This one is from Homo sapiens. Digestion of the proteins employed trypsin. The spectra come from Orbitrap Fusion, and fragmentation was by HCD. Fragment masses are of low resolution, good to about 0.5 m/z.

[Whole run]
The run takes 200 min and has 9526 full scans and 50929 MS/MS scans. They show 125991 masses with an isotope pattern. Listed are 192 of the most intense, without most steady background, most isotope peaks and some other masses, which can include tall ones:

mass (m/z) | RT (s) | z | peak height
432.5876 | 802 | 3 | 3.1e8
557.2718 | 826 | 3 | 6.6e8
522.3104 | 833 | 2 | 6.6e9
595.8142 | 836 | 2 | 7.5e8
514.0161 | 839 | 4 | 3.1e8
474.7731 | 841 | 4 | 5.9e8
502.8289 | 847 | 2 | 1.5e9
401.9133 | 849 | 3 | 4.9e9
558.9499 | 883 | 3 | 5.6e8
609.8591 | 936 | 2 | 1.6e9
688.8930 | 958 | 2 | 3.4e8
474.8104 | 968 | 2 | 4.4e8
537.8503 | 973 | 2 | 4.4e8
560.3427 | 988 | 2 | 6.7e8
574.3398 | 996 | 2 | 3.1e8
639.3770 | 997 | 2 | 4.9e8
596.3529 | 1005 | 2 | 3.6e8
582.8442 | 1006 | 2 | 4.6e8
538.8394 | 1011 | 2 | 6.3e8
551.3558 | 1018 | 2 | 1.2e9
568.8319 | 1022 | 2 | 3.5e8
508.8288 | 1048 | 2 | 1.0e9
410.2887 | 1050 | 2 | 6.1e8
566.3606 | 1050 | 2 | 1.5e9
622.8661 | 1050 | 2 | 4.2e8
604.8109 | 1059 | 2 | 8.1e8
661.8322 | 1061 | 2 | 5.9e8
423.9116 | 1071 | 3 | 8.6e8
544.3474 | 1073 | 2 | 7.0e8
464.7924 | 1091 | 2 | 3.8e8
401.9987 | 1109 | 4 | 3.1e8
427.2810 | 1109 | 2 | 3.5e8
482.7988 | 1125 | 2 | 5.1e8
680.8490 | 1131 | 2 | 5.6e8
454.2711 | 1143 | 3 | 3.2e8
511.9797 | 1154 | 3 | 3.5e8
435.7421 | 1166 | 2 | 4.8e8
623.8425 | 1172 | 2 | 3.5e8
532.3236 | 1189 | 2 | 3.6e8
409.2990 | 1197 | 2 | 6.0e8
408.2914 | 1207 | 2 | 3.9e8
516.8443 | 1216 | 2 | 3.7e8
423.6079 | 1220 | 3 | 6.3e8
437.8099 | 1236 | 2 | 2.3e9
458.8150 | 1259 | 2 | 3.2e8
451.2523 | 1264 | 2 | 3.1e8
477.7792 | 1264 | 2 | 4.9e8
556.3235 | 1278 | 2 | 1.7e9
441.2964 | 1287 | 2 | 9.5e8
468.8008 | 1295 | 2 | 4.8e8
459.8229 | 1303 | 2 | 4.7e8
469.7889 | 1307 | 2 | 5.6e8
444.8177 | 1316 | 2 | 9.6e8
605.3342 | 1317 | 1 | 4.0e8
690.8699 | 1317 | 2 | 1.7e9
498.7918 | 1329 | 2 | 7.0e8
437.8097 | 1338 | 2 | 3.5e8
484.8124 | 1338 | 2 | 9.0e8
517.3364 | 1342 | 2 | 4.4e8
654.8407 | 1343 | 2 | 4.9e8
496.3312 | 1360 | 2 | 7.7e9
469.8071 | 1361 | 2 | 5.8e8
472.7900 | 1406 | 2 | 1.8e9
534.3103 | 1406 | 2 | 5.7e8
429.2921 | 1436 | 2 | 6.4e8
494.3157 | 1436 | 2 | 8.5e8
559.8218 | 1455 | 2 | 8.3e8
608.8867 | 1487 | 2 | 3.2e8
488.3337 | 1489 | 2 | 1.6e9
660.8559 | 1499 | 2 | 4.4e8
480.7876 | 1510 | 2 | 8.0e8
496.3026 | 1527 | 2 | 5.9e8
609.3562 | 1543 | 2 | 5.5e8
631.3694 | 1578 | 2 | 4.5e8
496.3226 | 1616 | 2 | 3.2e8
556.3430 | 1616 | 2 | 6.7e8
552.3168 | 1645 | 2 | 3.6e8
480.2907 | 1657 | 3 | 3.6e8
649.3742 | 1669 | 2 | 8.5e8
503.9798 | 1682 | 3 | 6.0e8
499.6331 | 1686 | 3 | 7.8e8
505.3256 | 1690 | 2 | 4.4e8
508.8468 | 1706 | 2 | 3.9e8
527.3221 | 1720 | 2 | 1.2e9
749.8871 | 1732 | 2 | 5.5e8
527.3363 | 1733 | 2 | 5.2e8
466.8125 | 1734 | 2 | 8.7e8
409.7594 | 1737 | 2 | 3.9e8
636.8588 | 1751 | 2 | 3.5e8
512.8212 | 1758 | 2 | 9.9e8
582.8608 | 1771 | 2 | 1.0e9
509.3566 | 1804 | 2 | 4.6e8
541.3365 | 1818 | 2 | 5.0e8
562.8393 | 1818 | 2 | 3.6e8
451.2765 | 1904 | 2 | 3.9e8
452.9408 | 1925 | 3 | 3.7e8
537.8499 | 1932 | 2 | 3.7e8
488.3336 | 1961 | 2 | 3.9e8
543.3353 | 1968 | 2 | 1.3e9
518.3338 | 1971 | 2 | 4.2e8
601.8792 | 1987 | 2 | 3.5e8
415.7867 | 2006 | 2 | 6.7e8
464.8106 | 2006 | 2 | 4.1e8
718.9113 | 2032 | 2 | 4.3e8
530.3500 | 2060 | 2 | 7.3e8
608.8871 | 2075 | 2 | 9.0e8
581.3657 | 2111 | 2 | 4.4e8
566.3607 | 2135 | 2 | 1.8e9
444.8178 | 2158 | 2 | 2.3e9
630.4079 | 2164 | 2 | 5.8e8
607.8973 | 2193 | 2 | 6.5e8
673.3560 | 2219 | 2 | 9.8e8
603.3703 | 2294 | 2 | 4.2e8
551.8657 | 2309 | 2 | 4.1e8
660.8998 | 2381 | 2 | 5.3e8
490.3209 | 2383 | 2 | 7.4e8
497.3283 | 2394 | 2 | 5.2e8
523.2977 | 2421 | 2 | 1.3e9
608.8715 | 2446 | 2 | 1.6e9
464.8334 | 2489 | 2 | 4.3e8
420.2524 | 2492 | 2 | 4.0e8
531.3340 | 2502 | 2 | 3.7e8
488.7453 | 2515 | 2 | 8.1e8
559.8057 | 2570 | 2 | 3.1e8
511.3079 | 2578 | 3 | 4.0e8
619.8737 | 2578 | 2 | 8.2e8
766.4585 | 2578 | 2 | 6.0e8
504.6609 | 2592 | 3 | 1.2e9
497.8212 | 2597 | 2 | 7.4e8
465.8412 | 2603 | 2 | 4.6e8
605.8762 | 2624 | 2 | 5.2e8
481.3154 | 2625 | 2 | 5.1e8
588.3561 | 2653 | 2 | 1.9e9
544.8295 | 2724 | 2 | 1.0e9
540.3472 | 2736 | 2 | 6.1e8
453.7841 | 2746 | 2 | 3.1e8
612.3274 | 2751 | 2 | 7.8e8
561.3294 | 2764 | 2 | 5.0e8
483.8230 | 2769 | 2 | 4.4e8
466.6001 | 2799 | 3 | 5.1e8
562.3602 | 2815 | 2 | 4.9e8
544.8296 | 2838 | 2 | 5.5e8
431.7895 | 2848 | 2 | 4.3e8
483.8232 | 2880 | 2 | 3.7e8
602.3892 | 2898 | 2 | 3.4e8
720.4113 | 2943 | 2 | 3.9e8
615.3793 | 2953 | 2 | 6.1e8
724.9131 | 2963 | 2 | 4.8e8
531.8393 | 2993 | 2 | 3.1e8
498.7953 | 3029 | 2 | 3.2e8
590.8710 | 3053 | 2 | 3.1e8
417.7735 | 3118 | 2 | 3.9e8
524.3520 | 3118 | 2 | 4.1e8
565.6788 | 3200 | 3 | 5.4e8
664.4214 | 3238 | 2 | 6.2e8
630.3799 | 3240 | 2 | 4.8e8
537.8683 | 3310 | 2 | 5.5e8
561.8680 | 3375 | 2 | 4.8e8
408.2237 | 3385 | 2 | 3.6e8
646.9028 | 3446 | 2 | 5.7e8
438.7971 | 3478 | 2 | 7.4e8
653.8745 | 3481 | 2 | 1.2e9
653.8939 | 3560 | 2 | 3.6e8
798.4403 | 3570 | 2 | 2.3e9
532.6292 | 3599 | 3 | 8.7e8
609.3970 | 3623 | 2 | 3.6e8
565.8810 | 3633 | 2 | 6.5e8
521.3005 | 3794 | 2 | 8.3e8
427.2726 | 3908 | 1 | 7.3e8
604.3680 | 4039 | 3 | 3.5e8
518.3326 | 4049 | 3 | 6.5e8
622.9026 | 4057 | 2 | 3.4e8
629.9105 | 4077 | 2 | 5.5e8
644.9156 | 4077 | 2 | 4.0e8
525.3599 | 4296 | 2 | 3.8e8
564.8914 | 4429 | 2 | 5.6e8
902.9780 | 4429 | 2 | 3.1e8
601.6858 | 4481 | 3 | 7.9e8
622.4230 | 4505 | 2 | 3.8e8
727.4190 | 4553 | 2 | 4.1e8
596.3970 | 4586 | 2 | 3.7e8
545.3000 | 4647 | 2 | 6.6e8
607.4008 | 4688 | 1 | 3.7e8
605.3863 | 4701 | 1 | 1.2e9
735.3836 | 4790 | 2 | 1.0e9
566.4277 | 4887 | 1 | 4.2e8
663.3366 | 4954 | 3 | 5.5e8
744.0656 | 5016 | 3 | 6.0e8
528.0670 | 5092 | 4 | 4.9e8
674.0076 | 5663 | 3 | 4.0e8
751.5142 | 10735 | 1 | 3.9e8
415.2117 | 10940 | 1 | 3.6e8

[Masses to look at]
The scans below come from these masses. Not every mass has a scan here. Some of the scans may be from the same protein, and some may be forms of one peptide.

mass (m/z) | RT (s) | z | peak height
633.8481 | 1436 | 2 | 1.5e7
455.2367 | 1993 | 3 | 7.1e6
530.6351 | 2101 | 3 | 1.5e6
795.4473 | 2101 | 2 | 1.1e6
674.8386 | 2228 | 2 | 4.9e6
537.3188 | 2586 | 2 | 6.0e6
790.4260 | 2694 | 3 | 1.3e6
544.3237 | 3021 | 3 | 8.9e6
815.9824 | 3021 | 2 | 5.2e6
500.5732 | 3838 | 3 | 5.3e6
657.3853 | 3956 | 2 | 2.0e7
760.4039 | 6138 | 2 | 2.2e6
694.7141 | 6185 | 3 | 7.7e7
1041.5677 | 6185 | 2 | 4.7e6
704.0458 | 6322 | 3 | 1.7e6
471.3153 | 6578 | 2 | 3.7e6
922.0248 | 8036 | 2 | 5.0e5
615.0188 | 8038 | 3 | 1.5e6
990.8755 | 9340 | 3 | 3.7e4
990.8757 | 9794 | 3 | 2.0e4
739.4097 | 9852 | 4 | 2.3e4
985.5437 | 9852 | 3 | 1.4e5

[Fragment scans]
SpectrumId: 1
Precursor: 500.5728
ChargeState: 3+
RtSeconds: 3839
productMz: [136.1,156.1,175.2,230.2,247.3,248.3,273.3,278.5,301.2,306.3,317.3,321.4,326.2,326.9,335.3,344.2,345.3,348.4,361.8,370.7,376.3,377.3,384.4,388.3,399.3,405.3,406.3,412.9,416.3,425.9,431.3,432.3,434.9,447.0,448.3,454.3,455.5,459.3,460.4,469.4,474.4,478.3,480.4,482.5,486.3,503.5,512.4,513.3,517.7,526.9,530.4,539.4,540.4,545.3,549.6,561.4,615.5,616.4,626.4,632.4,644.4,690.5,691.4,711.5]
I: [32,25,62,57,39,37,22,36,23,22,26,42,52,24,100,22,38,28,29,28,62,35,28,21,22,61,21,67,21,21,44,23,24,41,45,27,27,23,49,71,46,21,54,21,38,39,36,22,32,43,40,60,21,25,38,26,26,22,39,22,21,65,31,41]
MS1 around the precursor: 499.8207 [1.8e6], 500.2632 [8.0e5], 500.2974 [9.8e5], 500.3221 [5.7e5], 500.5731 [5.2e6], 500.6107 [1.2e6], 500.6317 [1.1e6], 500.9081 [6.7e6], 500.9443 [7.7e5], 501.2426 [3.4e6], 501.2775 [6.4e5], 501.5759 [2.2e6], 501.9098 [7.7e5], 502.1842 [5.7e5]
Annotated peaks: -
Best candidate: none found

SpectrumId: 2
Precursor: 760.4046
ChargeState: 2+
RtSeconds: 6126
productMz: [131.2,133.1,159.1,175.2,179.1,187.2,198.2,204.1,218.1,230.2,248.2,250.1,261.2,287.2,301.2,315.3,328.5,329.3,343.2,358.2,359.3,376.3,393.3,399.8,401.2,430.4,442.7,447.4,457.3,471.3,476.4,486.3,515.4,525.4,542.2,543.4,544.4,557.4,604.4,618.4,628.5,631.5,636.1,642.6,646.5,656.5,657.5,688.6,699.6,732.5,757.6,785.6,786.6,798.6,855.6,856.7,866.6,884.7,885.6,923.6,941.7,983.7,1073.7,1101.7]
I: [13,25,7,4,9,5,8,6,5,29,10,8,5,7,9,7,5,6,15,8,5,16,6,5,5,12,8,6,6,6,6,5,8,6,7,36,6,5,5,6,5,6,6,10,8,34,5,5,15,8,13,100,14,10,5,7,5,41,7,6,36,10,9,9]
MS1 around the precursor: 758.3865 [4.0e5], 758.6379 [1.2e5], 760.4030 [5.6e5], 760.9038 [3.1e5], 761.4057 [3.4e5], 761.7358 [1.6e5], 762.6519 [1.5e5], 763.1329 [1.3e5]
Annotated peaks:
133.1: y1
187.2: y2-NH3
204.1: y2
261.2: y3
315.3: a1
343.2: b1
401.2: y5-H2O
430.4: b2
515.4: a3
525.4: b3-H2O
543.4: b3
544.4: b3 isotope
618.4: y7-H2O
628.5: a4
656.5: b4
657.5: b4 isotope
757.6: a5
785.6: b5
786.6: b5 isotope
856.7: a6
866.6: b6-H2O
884.7: b6
885.6: b6 isotope
923.6: b7-H2O
941.7: b7
1101.7: b8
Best candidate: [+229.1629]-LSLLEVGC[+57.0215]GTGAN [confident, 99%]
From: Thiol S-methyltransferase TMT1A (TMT1A, Q9H8H3)

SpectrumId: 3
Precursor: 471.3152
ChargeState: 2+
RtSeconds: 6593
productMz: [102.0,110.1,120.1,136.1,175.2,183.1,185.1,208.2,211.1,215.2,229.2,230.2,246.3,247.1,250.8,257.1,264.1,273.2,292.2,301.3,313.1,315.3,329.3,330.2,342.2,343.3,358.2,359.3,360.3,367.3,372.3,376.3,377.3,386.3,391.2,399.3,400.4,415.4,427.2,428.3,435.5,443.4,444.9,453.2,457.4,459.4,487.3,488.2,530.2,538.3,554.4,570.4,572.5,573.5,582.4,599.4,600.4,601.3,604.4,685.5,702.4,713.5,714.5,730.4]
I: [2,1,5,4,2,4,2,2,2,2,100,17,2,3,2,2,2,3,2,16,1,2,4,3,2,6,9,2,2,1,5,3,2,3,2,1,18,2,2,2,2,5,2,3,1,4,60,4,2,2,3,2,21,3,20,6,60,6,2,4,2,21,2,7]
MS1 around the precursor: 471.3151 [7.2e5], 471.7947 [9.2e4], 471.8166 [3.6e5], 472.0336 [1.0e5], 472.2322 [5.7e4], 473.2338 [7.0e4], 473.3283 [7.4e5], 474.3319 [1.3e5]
Annotated peaks:
229.2: y2
273.2: a1
301.3: b1
372.3: a2
400.4: b2
459.4: a3
487.3: b3
488.2: b3 isotope
572.5: a4
582.4: b4-H2O
600.4: b4
601.3: b4 isotope
685.5: a5
713.5: b5
714.5: b5 isotope
Best candidate: [+229.1629]-AVSILPL [fairly confident, 90%]
From: WW domain-binding protein 11 (WBP11, Q9Y2W2)

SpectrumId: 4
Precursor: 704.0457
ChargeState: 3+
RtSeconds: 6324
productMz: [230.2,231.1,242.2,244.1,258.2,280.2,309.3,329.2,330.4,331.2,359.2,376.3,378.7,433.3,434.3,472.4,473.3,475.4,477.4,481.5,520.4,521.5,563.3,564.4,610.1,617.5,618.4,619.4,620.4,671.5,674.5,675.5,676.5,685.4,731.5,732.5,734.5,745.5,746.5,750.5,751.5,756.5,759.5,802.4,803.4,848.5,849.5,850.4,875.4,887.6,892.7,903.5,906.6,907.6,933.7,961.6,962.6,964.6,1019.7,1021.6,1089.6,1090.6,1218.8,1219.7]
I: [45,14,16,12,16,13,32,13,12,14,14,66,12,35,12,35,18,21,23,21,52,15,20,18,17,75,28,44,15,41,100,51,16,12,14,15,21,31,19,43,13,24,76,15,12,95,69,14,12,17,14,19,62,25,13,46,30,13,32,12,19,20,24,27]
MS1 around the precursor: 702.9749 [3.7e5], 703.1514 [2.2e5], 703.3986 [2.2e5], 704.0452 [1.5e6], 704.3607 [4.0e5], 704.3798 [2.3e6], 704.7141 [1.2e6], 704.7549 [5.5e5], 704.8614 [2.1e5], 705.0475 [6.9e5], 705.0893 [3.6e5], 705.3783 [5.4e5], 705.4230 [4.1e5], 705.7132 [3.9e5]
Annotated peaks:
309.3: y4 2+
359.2: b1
376.3: y1
433.3: y2
434.3: y2 isotope
472.4: b2
520.4: y3
521.5: y3 isotope
610.1: b8 2+
617.5: y4
618.4: y4 isotope
619.4: b3
620.4: b3 isotope
674.5: y5
675.5: y5 isotope
734.5: b4
745.5: y6
848.5: b5
892.7: y7
961.6: b6
962.6: b6 isotope
1021.6: y8
1089.6: b7
1218.8: b8
Best candidate: [+229.1629]-ELFS[+27.9949]NLQEFAGPSGK[+229.1629] [fairly confident, 90%]
From: Thiol S-methyltransferase TMT1A (TMT1A, Q9H8H3)

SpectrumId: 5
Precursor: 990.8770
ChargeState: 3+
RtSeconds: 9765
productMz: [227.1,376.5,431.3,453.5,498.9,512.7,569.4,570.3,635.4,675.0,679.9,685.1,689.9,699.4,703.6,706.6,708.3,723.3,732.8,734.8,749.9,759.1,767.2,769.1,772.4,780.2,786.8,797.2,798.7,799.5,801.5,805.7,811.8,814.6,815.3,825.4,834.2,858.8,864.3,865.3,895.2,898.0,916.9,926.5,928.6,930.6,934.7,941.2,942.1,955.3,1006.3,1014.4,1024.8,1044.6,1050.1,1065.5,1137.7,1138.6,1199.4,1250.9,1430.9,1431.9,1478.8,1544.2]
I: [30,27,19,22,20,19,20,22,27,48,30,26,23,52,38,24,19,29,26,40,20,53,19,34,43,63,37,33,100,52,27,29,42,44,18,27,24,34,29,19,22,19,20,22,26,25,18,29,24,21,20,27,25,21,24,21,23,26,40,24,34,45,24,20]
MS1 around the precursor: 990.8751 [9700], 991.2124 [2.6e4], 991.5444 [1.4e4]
Annotated peaks:
569.4: b9 2+
699.4: b5 or y12 2+
767.2: y6
798.7: b6
799.5: b6 isotope
864.3: y7
865.3: y7 isotope
1137.7: b9
Best candidate: [+229.1629]-SLGPDVPELIILPVYSALPSEM[+15.9949]QTR [fairly confident, 90%]
From: ATP-dependent RNA helicase DHX8 (DHX8, Q14562)

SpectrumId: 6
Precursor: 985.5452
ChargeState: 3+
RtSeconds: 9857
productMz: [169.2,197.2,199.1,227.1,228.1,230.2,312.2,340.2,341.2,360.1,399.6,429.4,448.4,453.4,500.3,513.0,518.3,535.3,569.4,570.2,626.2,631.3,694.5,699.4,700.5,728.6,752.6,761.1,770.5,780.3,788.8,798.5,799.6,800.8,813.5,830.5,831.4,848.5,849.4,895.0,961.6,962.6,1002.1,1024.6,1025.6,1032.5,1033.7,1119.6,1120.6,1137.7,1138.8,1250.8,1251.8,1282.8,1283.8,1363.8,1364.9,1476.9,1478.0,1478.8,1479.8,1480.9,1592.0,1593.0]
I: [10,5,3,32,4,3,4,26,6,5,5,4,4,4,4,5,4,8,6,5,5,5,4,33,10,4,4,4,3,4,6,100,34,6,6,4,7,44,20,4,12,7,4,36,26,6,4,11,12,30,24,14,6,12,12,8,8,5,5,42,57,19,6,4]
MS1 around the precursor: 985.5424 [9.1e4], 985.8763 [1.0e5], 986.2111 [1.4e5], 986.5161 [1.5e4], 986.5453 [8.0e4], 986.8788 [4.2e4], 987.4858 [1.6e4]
Compared with scan 5, this peptide measures about 16.00 Da lighter. The peaks in common include that scan's b6 and b9. Shifted by that mass: scan 5's y7 to 848.5.
Annotated peaks:
518.3: y4-NH3
535.3: y4
699.4: b5
700.5: b5 isotope
770.5: a6
798.5: b6
799.6: b6 isotope
830.5: y7-H2O
831.4: y7-NH3
848.5: y7
849.4: y7 isotope
961.6: y8
962.6: y8 isotope
1024.6: b8
1025.6: b8 isotope
1032.5: y9
1033.7: y9 isotope
1119.6: y10
1137.7: b9
1138.8: b9 isotope
1250.8: b10
1251.8: b10 isotope
1282.8: y11
1283.8: y11 isotope
1476.9: b12
1478.0: b12 isotope
1478.8: y13
1592.0: y14
1593.0: y14 isotope
Best candidate: [+229.1629]-SLGPDVPELIILPVYSALPSEMQTR [confident, 99%]
From: ATP-dependent RNA helicase DHX8 (DHX8, Q14562)

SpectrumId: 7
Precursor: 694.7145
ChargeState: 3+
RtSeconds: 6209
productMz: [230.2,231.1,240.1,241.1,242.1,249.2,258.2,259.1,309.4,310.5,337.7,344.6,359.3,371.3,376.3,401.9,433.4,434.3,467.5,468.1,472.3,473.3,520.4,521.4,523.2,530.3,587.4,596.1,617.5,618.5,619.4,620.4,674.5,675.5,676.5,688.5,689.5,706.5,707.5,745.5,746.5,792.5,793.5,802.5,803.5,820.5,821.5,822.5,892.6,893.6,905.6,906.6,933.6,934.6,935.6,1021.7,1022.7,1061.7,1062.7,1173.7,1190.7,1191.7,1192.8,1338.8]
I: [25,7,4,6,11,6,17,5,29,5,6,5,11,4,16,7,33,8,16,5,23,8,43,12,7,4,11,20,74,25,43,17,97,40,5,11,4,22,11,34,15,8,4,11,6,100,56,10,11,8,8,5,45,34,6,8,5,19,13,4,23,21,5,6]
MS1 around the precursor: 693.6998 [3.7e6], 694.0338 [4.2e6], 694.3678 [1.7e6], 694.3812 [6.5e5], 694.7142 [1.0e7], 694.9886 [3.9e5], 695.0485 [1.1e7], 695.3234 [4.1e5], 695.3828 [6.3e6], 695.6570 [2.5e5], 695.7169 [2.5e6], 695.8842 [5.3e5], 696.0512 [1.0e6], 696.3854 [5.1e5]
Compared with scan 4, the neutral mass is about 27.99 Da lighter. Shared peaks include that scan's y2, y3, y4, y4 2+, y5, y6, y7 and y8. Shifted by that mass: scan 4's b4 to 706.5, b5 to 820.5, b6 to 933.6, b7 to 1061.7, b8 to 1190.7.
Annotated peaks:
309.4: y4 2+
359.3: b1
376.3: y1
433.4: y2
434.3: y2 isotope
467.5: b6 2+
472.3: b2
473.3: b2 isotope
520.4: y3
521.4: y3 isotope
596.1: b8 2+
617.5: y4
618.5: y4 isotope
619.4: b3
620.4: b3 isotope
674.5: y5
675.5: y5 isotope
688.5: b4-H2O
689.5: b4-H2O isotope
706.5: b4
707.5: b4 isotope
745.5: y6
746.5: y6 isotope
792.5: a5
802.5: b5-H2O
820.5: b5
821.5: b5 isotope
892.6: y7
893.6: y7 isotope
905.6: a6
933.6: b6
934.6: b6 isotope
1021.7: y8
1022.7: y8 isotope
1061.7: b7
1062.7: b7 isotope
1173.7: b8-NH3
1190.7: b8
1191.7: b8 isotope
Best candidate: [+229.1629]-ELFSNLQEFAGPSGK[+229.1629] [confident, 99%]
From: Thiol S-methyltransferase TMT1A (TMT1A, Q9H8H3)

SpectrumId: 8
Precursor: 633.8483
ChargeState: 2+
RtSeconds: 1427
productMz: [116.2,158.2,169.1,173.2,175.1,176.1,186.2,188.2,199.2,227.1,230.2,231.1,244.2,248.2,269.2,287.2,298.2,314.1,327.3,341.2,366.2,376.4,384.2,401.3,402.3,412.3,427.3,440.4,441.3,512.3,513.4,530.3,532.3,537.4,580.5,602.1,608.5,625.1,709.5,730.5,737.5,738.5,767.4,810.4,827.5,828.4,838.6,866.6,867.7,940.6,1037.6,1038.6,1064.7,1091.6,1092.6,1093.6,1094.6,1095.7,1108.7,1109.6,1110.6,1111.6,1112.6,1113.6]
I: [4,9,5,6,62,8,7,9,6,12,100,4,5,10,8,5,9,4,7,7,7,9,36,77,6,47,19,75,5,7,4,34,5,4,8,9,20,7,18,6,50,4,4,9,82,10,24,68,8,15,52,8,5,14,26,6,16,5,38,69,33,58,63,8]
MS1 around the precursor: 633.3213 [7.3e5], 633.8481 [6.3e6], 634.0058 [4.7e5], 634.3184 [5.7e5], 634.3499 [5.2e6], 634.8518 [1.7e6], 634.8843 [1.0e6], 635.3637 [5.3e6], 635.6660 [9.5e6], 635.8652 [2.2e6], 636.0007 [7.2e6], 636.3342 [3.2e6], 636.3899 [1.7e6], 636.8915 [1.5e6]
Annotated peaks:
158.2: y1-NH3
175.1: y1
287.2: y2-NH3
327.3: b1
384.2: y3-NH3
401.3: y3
402.3: y3 isotope
412.3: a2
440.4: b2
441.3: b2 isotope
512.3: y4-H2O
530.3: y4
537.4: b3
580.5: a4
608.5: b4
625.1: precursor-H2O 2+
709.5: a5
730.5: y6
737.5: b5
738.5: b5 isotope
810.4: y7-NH3
827.5: y7
828.4: y7 isotope
838.6: a6
866.6: b6
867.7: b6 isotope
940.6: y8
1064.7: a8
1092.6: b8
1093.6: b8 isotope
Best candidate: [+229.1629]-PLPAEEPER [confident, 99%]
From: DNA (cytosine-5)-methyltransferase 1 (DNMT1, P26358)

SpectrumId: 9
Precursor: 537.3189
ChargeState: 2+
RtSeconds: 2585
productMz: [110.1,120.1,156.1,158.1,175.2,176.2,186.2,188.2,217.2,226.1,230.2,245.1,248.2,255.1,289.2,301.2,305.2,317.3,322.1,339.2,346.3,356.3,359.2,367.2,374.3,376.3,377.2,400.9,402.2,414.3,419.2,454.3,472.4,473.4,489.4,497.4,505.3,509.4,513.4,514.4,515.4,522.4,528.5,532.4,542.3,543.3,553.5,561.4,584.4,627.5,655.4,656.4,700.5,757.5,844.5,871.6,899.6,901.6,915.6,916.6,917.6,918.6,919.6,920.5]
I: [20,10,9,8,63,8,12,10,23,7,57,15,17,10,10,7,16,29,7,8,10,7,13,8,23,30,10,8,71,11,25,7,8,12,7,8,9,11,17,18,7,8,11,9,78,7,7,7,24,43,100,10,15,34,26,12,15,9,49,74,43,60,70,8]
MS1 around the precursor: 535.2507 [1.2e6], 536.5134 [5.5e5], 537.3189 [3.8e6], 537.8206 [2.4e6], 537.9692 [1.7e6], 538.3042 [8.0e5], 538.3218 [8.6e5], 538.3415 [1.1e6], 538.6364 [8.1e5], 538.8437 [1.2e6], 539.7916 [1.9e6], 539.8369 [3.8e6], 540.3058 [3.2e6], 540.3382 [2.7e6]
Annotated peaks:
120.1: Imm-F
158.1: y1-NH3
175.2: y1
289.2: a1
305.2: y2-NH3
317.3: b1
322.1: y2
346.3: a2
356.3: b2-H2O
374.3: b2
402.2: y3-NH3
419.2: y3
454.3: b3-NH3
528.5: precursor-H2O 2+
532.4: y4
542.3: b4
543.3: b4 isotope
655.4: b5
656.4: b5 isotope
700.5: y6
757.5: y7
871.6: a7
899.6: b7
Best candidate: [+229.1629]-SGPALPFR [confident, 99%]
From: Nuclear factor related to kappa-B-binding protein (NFRKB, Q6P4R8)

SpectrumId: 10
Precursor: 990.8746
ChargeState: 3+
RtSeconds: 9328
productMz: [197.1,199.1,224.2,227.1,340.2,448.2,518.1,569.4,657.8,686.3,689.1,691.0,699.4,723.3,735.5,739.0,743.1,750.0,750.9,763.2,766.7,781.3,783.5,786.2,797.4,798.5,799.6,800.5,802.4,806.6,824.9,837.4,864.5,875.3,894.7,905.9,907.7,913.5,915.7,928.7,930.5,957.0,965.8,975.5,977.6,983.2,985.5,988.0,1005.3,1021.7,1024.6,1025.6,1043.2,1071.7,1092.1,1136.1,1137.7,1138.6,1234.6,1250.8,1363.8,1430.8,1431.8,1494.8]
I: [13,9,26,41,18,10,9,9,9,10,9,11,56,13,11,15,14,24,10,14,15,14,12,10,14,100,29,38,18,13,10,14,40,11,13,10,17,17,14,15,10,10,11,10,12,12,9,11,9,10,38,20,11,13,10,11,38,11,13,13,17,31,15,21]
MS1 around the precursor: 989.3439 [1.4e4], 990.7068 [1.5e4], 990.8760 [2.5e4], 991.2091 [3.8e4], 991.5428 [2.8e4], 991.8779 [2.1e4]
The same precursor as scan 5, but 7 min earlier. The peaks in common include scan 5's b6, b9 and y7.
Annotated peaks:
699.4: b5 or y12 2+
739.0: b12 2+ or y13-H2O 2+
798.5: b6
799.6: b6 isotope
837.4: b14 2+
864.5: y7
977.6: y8
1024.6: b8
1025.6: b8 isotope
1137.7: b9
1138.6: b9 isotope
1250.8: b10
1363.8: b11
1494.8: y13
Best candidate: [+229.1629]-SLGPDVPELIILPVYSALPSEM[+15.9949]QTR [fairly confident, 90%]
From: ATP-dependent RNA helicase DHX8 (DHX8, Q14562)

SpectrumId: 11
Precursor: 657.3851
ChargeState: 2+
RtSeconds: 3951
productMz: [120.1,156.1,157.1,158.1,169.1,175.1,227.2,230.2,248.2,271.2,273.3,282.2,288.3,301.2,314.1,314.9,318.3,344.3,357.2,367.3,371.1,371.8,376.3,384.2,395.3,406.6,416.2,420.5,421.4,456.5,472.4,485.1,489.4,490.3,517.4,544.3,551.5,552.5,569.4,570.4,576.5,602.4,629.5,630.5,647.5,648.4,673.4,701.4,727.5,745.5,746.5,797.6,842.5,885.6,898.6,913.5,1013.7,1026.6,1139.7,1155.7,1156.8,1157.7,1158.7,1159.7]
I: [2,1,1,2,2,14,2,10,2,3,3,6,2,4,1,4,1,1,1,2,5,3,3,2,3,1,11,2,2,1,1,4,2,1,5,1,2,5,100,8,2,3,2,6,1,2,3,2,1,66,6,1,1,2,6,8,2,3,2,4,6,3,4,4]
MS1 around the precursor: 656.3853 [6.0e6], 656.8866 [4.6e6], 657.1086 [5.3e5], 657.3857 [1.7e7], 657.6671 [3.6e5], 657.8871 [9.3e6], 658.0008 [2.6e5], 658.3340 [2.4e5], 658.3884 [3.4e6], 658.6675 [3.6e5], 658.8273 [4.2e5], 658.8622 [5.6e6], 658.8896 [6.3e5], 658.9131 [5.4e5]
Annotated peaks:
175.1: y1
271.2: y2-NH3
273.3: a1
288.3: y2
301.2: b1
384.2: y3-NH3
416.2: b2
472.4: y4
517.4: b3
552.5: y5-NH3
569.4: y5
570.4: y5 isotope
602.4: a4
630.5: b4
745.5: b5
746.5: b5 isotope
842.5: b6
885.6: a7
898.6: y8
913.5: b7
1013.7: y9
1026.6: b8
1139.7: b9
Best candidate: [+229.1629]-ADTLDPALLR [confident, 99%]
From: 26S proteasome regulatory subunit 6B (PSMC4, P43686)

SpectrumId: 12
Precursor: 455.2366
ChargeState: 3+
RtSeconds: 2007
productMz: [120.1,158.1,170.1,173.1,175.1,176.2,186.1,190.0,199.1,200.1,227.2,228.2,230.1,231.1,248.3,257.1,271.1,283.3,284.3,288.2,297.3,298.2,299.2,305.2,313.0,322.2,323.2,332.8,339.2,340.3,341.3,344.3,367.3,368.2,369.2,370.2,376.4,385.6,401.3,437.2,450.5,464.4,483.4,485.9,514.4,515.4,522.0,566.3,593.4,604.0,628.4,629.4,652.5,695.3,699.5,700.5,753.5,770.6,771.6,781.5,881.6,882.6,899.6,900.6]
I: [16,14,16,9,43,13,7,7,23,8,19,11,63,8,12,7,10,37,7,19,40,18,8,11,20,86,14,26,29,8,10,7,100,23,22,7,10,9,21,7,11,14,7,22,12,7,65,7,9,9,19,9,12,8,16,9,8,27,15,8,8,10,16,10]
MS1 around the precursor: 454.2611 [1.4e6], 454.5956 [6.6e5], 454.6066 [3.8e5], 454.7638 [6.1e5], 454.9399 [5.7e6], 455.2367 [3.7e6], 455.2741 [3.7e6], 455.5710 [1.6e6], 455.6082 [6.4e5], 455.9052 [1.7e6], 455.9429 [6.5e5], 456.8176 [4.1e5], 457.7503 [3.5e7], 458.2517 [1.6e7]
Annotated peaks:
120.1: Imm-F
158.1: y1-NH3
175.1: y1
283.3: y4 2+
305.2: y2-NH3
322.2: y2
437.2: y3
464.4: b5 2+
483.4: b2
522.0: b6 2+
566.3: y4
652.5: b3-NH3
695.3: y5
881.6: y6
Best candidate: [+229.1629]-RPWEEDFR [confident, 99%]
From: RNA-binding protein 12B (RBM12B, Q8IXT5)

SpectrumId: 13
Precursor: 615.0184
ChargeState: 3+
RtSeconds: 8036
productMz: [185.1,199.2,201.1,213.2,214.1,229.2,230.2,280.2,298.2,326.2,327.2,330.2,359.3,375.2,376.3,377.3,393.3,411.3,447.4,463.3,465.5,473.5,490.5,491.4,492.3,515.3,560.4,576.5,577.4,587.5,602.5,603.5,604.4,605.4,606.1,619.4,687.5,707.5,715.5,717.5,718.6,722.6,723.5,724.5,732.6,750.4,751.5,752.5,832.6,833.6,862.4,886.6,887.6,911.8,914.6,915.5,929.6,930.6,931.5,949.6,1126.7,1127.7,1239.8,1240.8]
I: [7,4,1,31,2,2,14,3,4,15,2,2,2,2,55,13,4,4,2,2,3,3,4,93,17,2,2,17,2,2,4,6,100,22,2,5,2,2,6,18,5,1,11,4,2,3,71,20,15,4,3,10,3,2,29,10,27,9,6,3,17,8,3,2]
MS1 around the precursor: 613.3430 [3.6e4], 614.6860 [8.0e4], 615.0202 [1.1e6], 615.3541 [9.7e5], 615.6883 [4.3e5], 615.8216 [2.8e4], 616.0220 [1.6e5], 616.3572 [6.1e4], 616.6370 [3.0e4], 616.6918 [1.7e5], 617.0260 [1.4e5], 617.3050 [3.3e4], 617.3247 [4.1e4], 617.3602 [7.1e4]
Annotated peaks:
376.3: y1
463.3: a2
465.5: y6 2+
491.4: y2
492.3: y2 isotope
576.5: a3
604.4: b3 or y3
717.5: y4
718.6: y4 isotope
723.5: a4
751.5: b4
752.5: b4 isotope
832.6: y5
833.6: y5 isotope
886.6: a5
914.6: b5
915.5: b5 isotope
929.6: y6
930.6: y6 isotope
1126.7: b7
1127.7: b7 isotope
Best candidate: [+229.1629]-FNIFYPDLIDK[+229.1629] [confident, 99%]
From: Splicing factor Cactin (CACTIN, Q8WUQ7)

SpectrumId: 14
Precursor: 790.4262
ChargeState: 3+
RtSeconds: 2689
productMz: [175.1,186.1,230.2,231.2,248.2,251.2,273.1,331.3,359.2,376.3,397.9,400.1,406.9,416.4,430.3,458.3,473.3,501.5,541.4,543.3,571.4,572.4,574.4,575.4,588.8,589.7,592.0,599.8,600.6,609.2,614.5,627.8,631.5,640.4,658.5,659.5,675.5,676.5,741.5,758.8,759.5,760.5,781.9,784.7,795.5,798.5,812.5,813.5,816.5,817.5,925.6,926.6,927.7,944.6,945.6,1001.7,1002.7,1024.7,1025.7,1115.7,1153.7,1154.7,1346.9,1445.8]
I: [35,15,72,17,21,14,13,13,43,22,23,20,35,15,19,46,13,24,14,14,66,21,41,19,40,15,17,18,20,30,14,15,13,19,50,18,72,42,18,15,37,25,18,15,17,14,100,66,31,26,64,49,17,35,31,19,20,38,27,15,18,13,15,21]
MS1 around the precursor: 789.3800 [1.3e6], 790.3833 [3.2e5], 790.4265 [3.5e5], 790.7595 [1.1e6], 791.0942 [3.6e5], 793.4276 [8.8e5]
Annotated peaks:
175.1: y1
331.3: a1
359.2: b1
406.9: y7 2+
416.4: y3
430.3: a2
458.3: b2
501.5: b8 2+
571.4: b3
572.4: b3 isotope
574.4: y5
575.4: y5 isotope
609.2: b10 2+
627.8: y11 2+
640.4: b4-H2O
658.5: b4
659.5: b4 isotope
675.5: y6
676.5: y6 isotope
741.5: b5-H2O
759.5: b5
784.7: precursor-H2O 3+
795.5: y7-NH3
798.5: b6-H2O
812.5: y7
813.5: y7 isotope
816.5: b6
925.6: y8
944.6: b7
1001.7: b8
1024.7: y9
1025.7: y9 isotope
1115.7: b9
1153.7: y10
1154.7: y10 isotope
Best candidate: [+229.1629]-EVLSTGQGNTEVIHTGTLQR [confident, 99%]
From: Zinc finger protein 600 (ZNF600, Q6ZNG1) (or a close relative)

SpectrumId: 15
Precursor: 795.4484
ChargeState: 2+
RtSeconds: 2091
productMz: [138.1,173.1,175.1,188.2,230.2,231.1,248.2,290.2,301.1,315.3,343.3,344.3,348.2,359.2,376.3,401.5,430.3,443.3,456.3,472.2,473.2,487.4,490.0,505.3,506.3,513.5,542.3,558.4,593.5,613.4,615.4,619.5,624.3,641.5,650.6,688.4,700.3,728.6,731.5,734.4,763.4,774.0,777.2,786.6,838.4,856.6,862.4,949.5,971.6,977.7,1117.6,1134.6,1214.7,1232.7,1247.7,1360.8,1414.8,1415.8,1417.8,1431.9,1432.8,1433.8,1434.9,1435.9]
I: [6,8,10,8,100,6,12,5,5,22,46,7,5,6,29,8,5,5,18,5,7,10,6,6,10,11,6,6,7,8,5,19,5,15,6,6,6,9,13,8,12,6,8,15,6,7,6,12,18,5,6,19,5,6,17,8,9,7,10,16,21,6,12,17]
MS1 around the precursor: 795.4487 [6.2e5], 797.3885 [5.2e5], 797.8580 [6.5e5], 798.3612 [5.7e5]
Annotated peaks:
315.3: a1
343.3: b1
359.2: y1-NH3
376.3: y1
456.3: b2
487.4: y2-H2O
505.3: y2
513.5: b3
613.4: a4
615.4: y9-H2O 2+
619.5: y3
641.5: b4
728.6: b5
734.4: y4
786.6: precursor-H2O 2+
856.6: b6
862.4: y5
949.5: y6
971.6: b7
1117.6: y8-NH3
1134.6: y8
1214.7: b9
1247.7: y9
Best candidate: [+229.1629]-LLGQSQDNEK[+229.1629] [confident, 99%]
From: Nuclear factor related to kappa-B-binding protein (NFRKB, Q6P4R8)

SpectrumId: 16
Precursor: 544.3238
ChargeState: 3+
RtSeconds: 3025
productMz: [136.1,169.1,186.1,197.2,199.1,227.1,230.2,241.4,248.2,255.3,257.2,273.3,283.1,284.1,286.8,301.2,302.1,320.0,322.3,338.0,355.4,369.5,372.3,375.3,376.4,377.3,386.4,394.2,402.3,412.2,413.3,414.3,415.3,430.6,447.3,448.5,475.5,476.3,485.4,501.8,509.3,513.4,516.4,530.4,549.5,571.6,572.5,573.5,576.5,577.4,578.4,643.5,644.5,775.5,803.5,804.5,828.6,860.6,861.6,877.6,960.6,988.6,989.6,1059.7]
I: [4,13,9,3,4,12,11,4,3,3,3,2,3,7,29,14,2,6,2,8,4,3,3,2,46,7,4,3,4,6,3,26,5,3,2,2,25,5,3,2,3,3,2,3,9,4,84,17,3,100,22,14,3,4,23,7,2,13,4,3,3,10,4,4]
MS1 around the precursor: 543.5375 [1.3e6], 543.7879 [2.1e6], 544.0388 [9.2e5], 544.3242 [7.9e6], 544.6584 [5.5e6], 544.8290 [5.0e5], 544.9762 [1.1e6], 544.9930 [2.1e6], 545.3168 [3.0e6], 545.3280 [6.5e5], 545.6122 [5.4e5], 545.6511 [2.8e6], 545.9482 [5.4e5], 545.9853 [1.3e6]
Annotated peaks:
136.1: Imm-Y
273.3: a1
286.8: y3 2+
301.2: b1
322.3: y4 2+
338.0: b4 2+
376.4: y1
377.3: y1 isotope
402.3: b5 2+
414.3: b2
415.3: b2 isotope
475.5: y2
476.3: y2 isotope
530.4: b8 2+
549.5: a3
572.5: y3
573.5: y3 isotope
577.4: b3
578.4: b3 isotope
643.5: y4
644.5: y4 isotope
803.5: b5
804.5: b5 isotope
828.6: y6
860.6: b6
861.6: b6 isotope
988.6: b7
989.6: b7 isotope
1059.7: b8
Best candidate: [+229.1629]-ALYPEGQAPVK[+229.1629] [confident, 99%]
From: Transgelin-2 (TAGLN2, P37802)

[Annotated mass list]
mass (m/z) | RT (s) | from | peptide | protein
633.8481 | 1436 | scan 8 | [+229.1629]-PLPAEEPER | DNMT1
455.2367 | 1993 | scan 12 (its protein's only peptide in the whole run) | [+229.1629]-RPWEEDFR | RBM12B (rests on one peptide)
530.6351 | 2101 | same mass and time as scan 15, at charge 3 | [+229.1629]-LLGQSQDNEK[+229.1629] | NFRKB
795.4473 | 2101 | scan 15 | [+229.1629]-LLGQSQDNEK[+229.1629] | NFRKB
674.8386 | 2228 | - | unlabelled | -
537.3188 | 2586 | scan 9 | [+229.1629]-SGPALPFR | NFRKB
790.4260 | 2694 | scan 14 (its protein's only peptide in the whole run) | [+229.1629]-EVLSTGQGNTEVIHTGTLQR | ZNF600 (or a close relative) (rests on one peptide)
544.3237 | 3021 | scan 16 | [+229.1629]-ALYPEGQAPVK[+229.1629] | TAGLN2
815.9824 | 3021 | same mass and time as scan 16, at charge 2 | [+229.1629]-ALYPEGQAPVK[+229.1629] | TAGLN2
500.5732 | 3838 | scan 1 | unlabelled | -
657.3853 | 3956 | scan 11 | [+229.1629]-ADTLDPALLR | PSMC4
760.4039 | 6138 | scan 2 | [+229.1629]-LSLLEVGC[+57.0215]GTGAN | TMT1A
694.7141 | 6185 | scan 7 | [+229.1629]-ELFSNLQEFAGPSGK[+229.1629] | TMT1A
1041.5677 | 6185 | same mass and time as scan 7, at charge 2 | [+229.1629]-ELFSNLQEFAGPSGK[+229.1629] | TMT1A
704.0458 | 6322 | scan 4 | [+229.1629]-ELFS[+27.9949]NLQEFAGPSGK[+229.1629] | TMT1A
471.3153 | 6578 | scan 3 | [+229.1629]-AVSILPL | WBP11
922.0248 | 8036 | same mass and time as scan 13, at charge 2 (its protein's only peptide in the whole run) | [+229.1629]-FNIFYPDLIDK[+229.1629] | CACTIN (rests on one peptide)
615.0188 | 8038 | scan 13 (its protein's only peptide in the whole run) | [+229.1629]-FNIFYPDLIDK[+229.1629] | CACTIN (rests on one peptide)
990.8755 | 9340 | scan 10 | [+229.1629]-SLGPDVPELIILPVYSALPSEM[+15.9949]QTR | DHX8
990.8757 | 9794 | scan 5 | [+229.1629]-SLGPDVPELIILPVYSALPSEM[+15.9949]QTR | DHX8
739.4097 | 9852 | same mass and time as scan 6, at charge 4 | [+229.1629]-SLGPDVPELIILPVYSALPSEMQTR | DHX8
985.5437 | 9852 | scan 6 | [+229.1629]-SLGPDVPELIILPVYSALPSEMQTR | DHX8

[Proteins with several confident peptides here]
- Scans 2, 4 and 7: 2 peptides of Thiol S-methyltransferase TMT1A (TMT1A, Q9H8H3). These scans cover residues 57-84 of its 244 residues.
- Scans 9 and 15: 2 peptides of Nuclear factor related to kappa-B-binding protein (NFRKB, Q6P4R8). These scans cover residues 164-171 and 460-469 of its 1299 residues.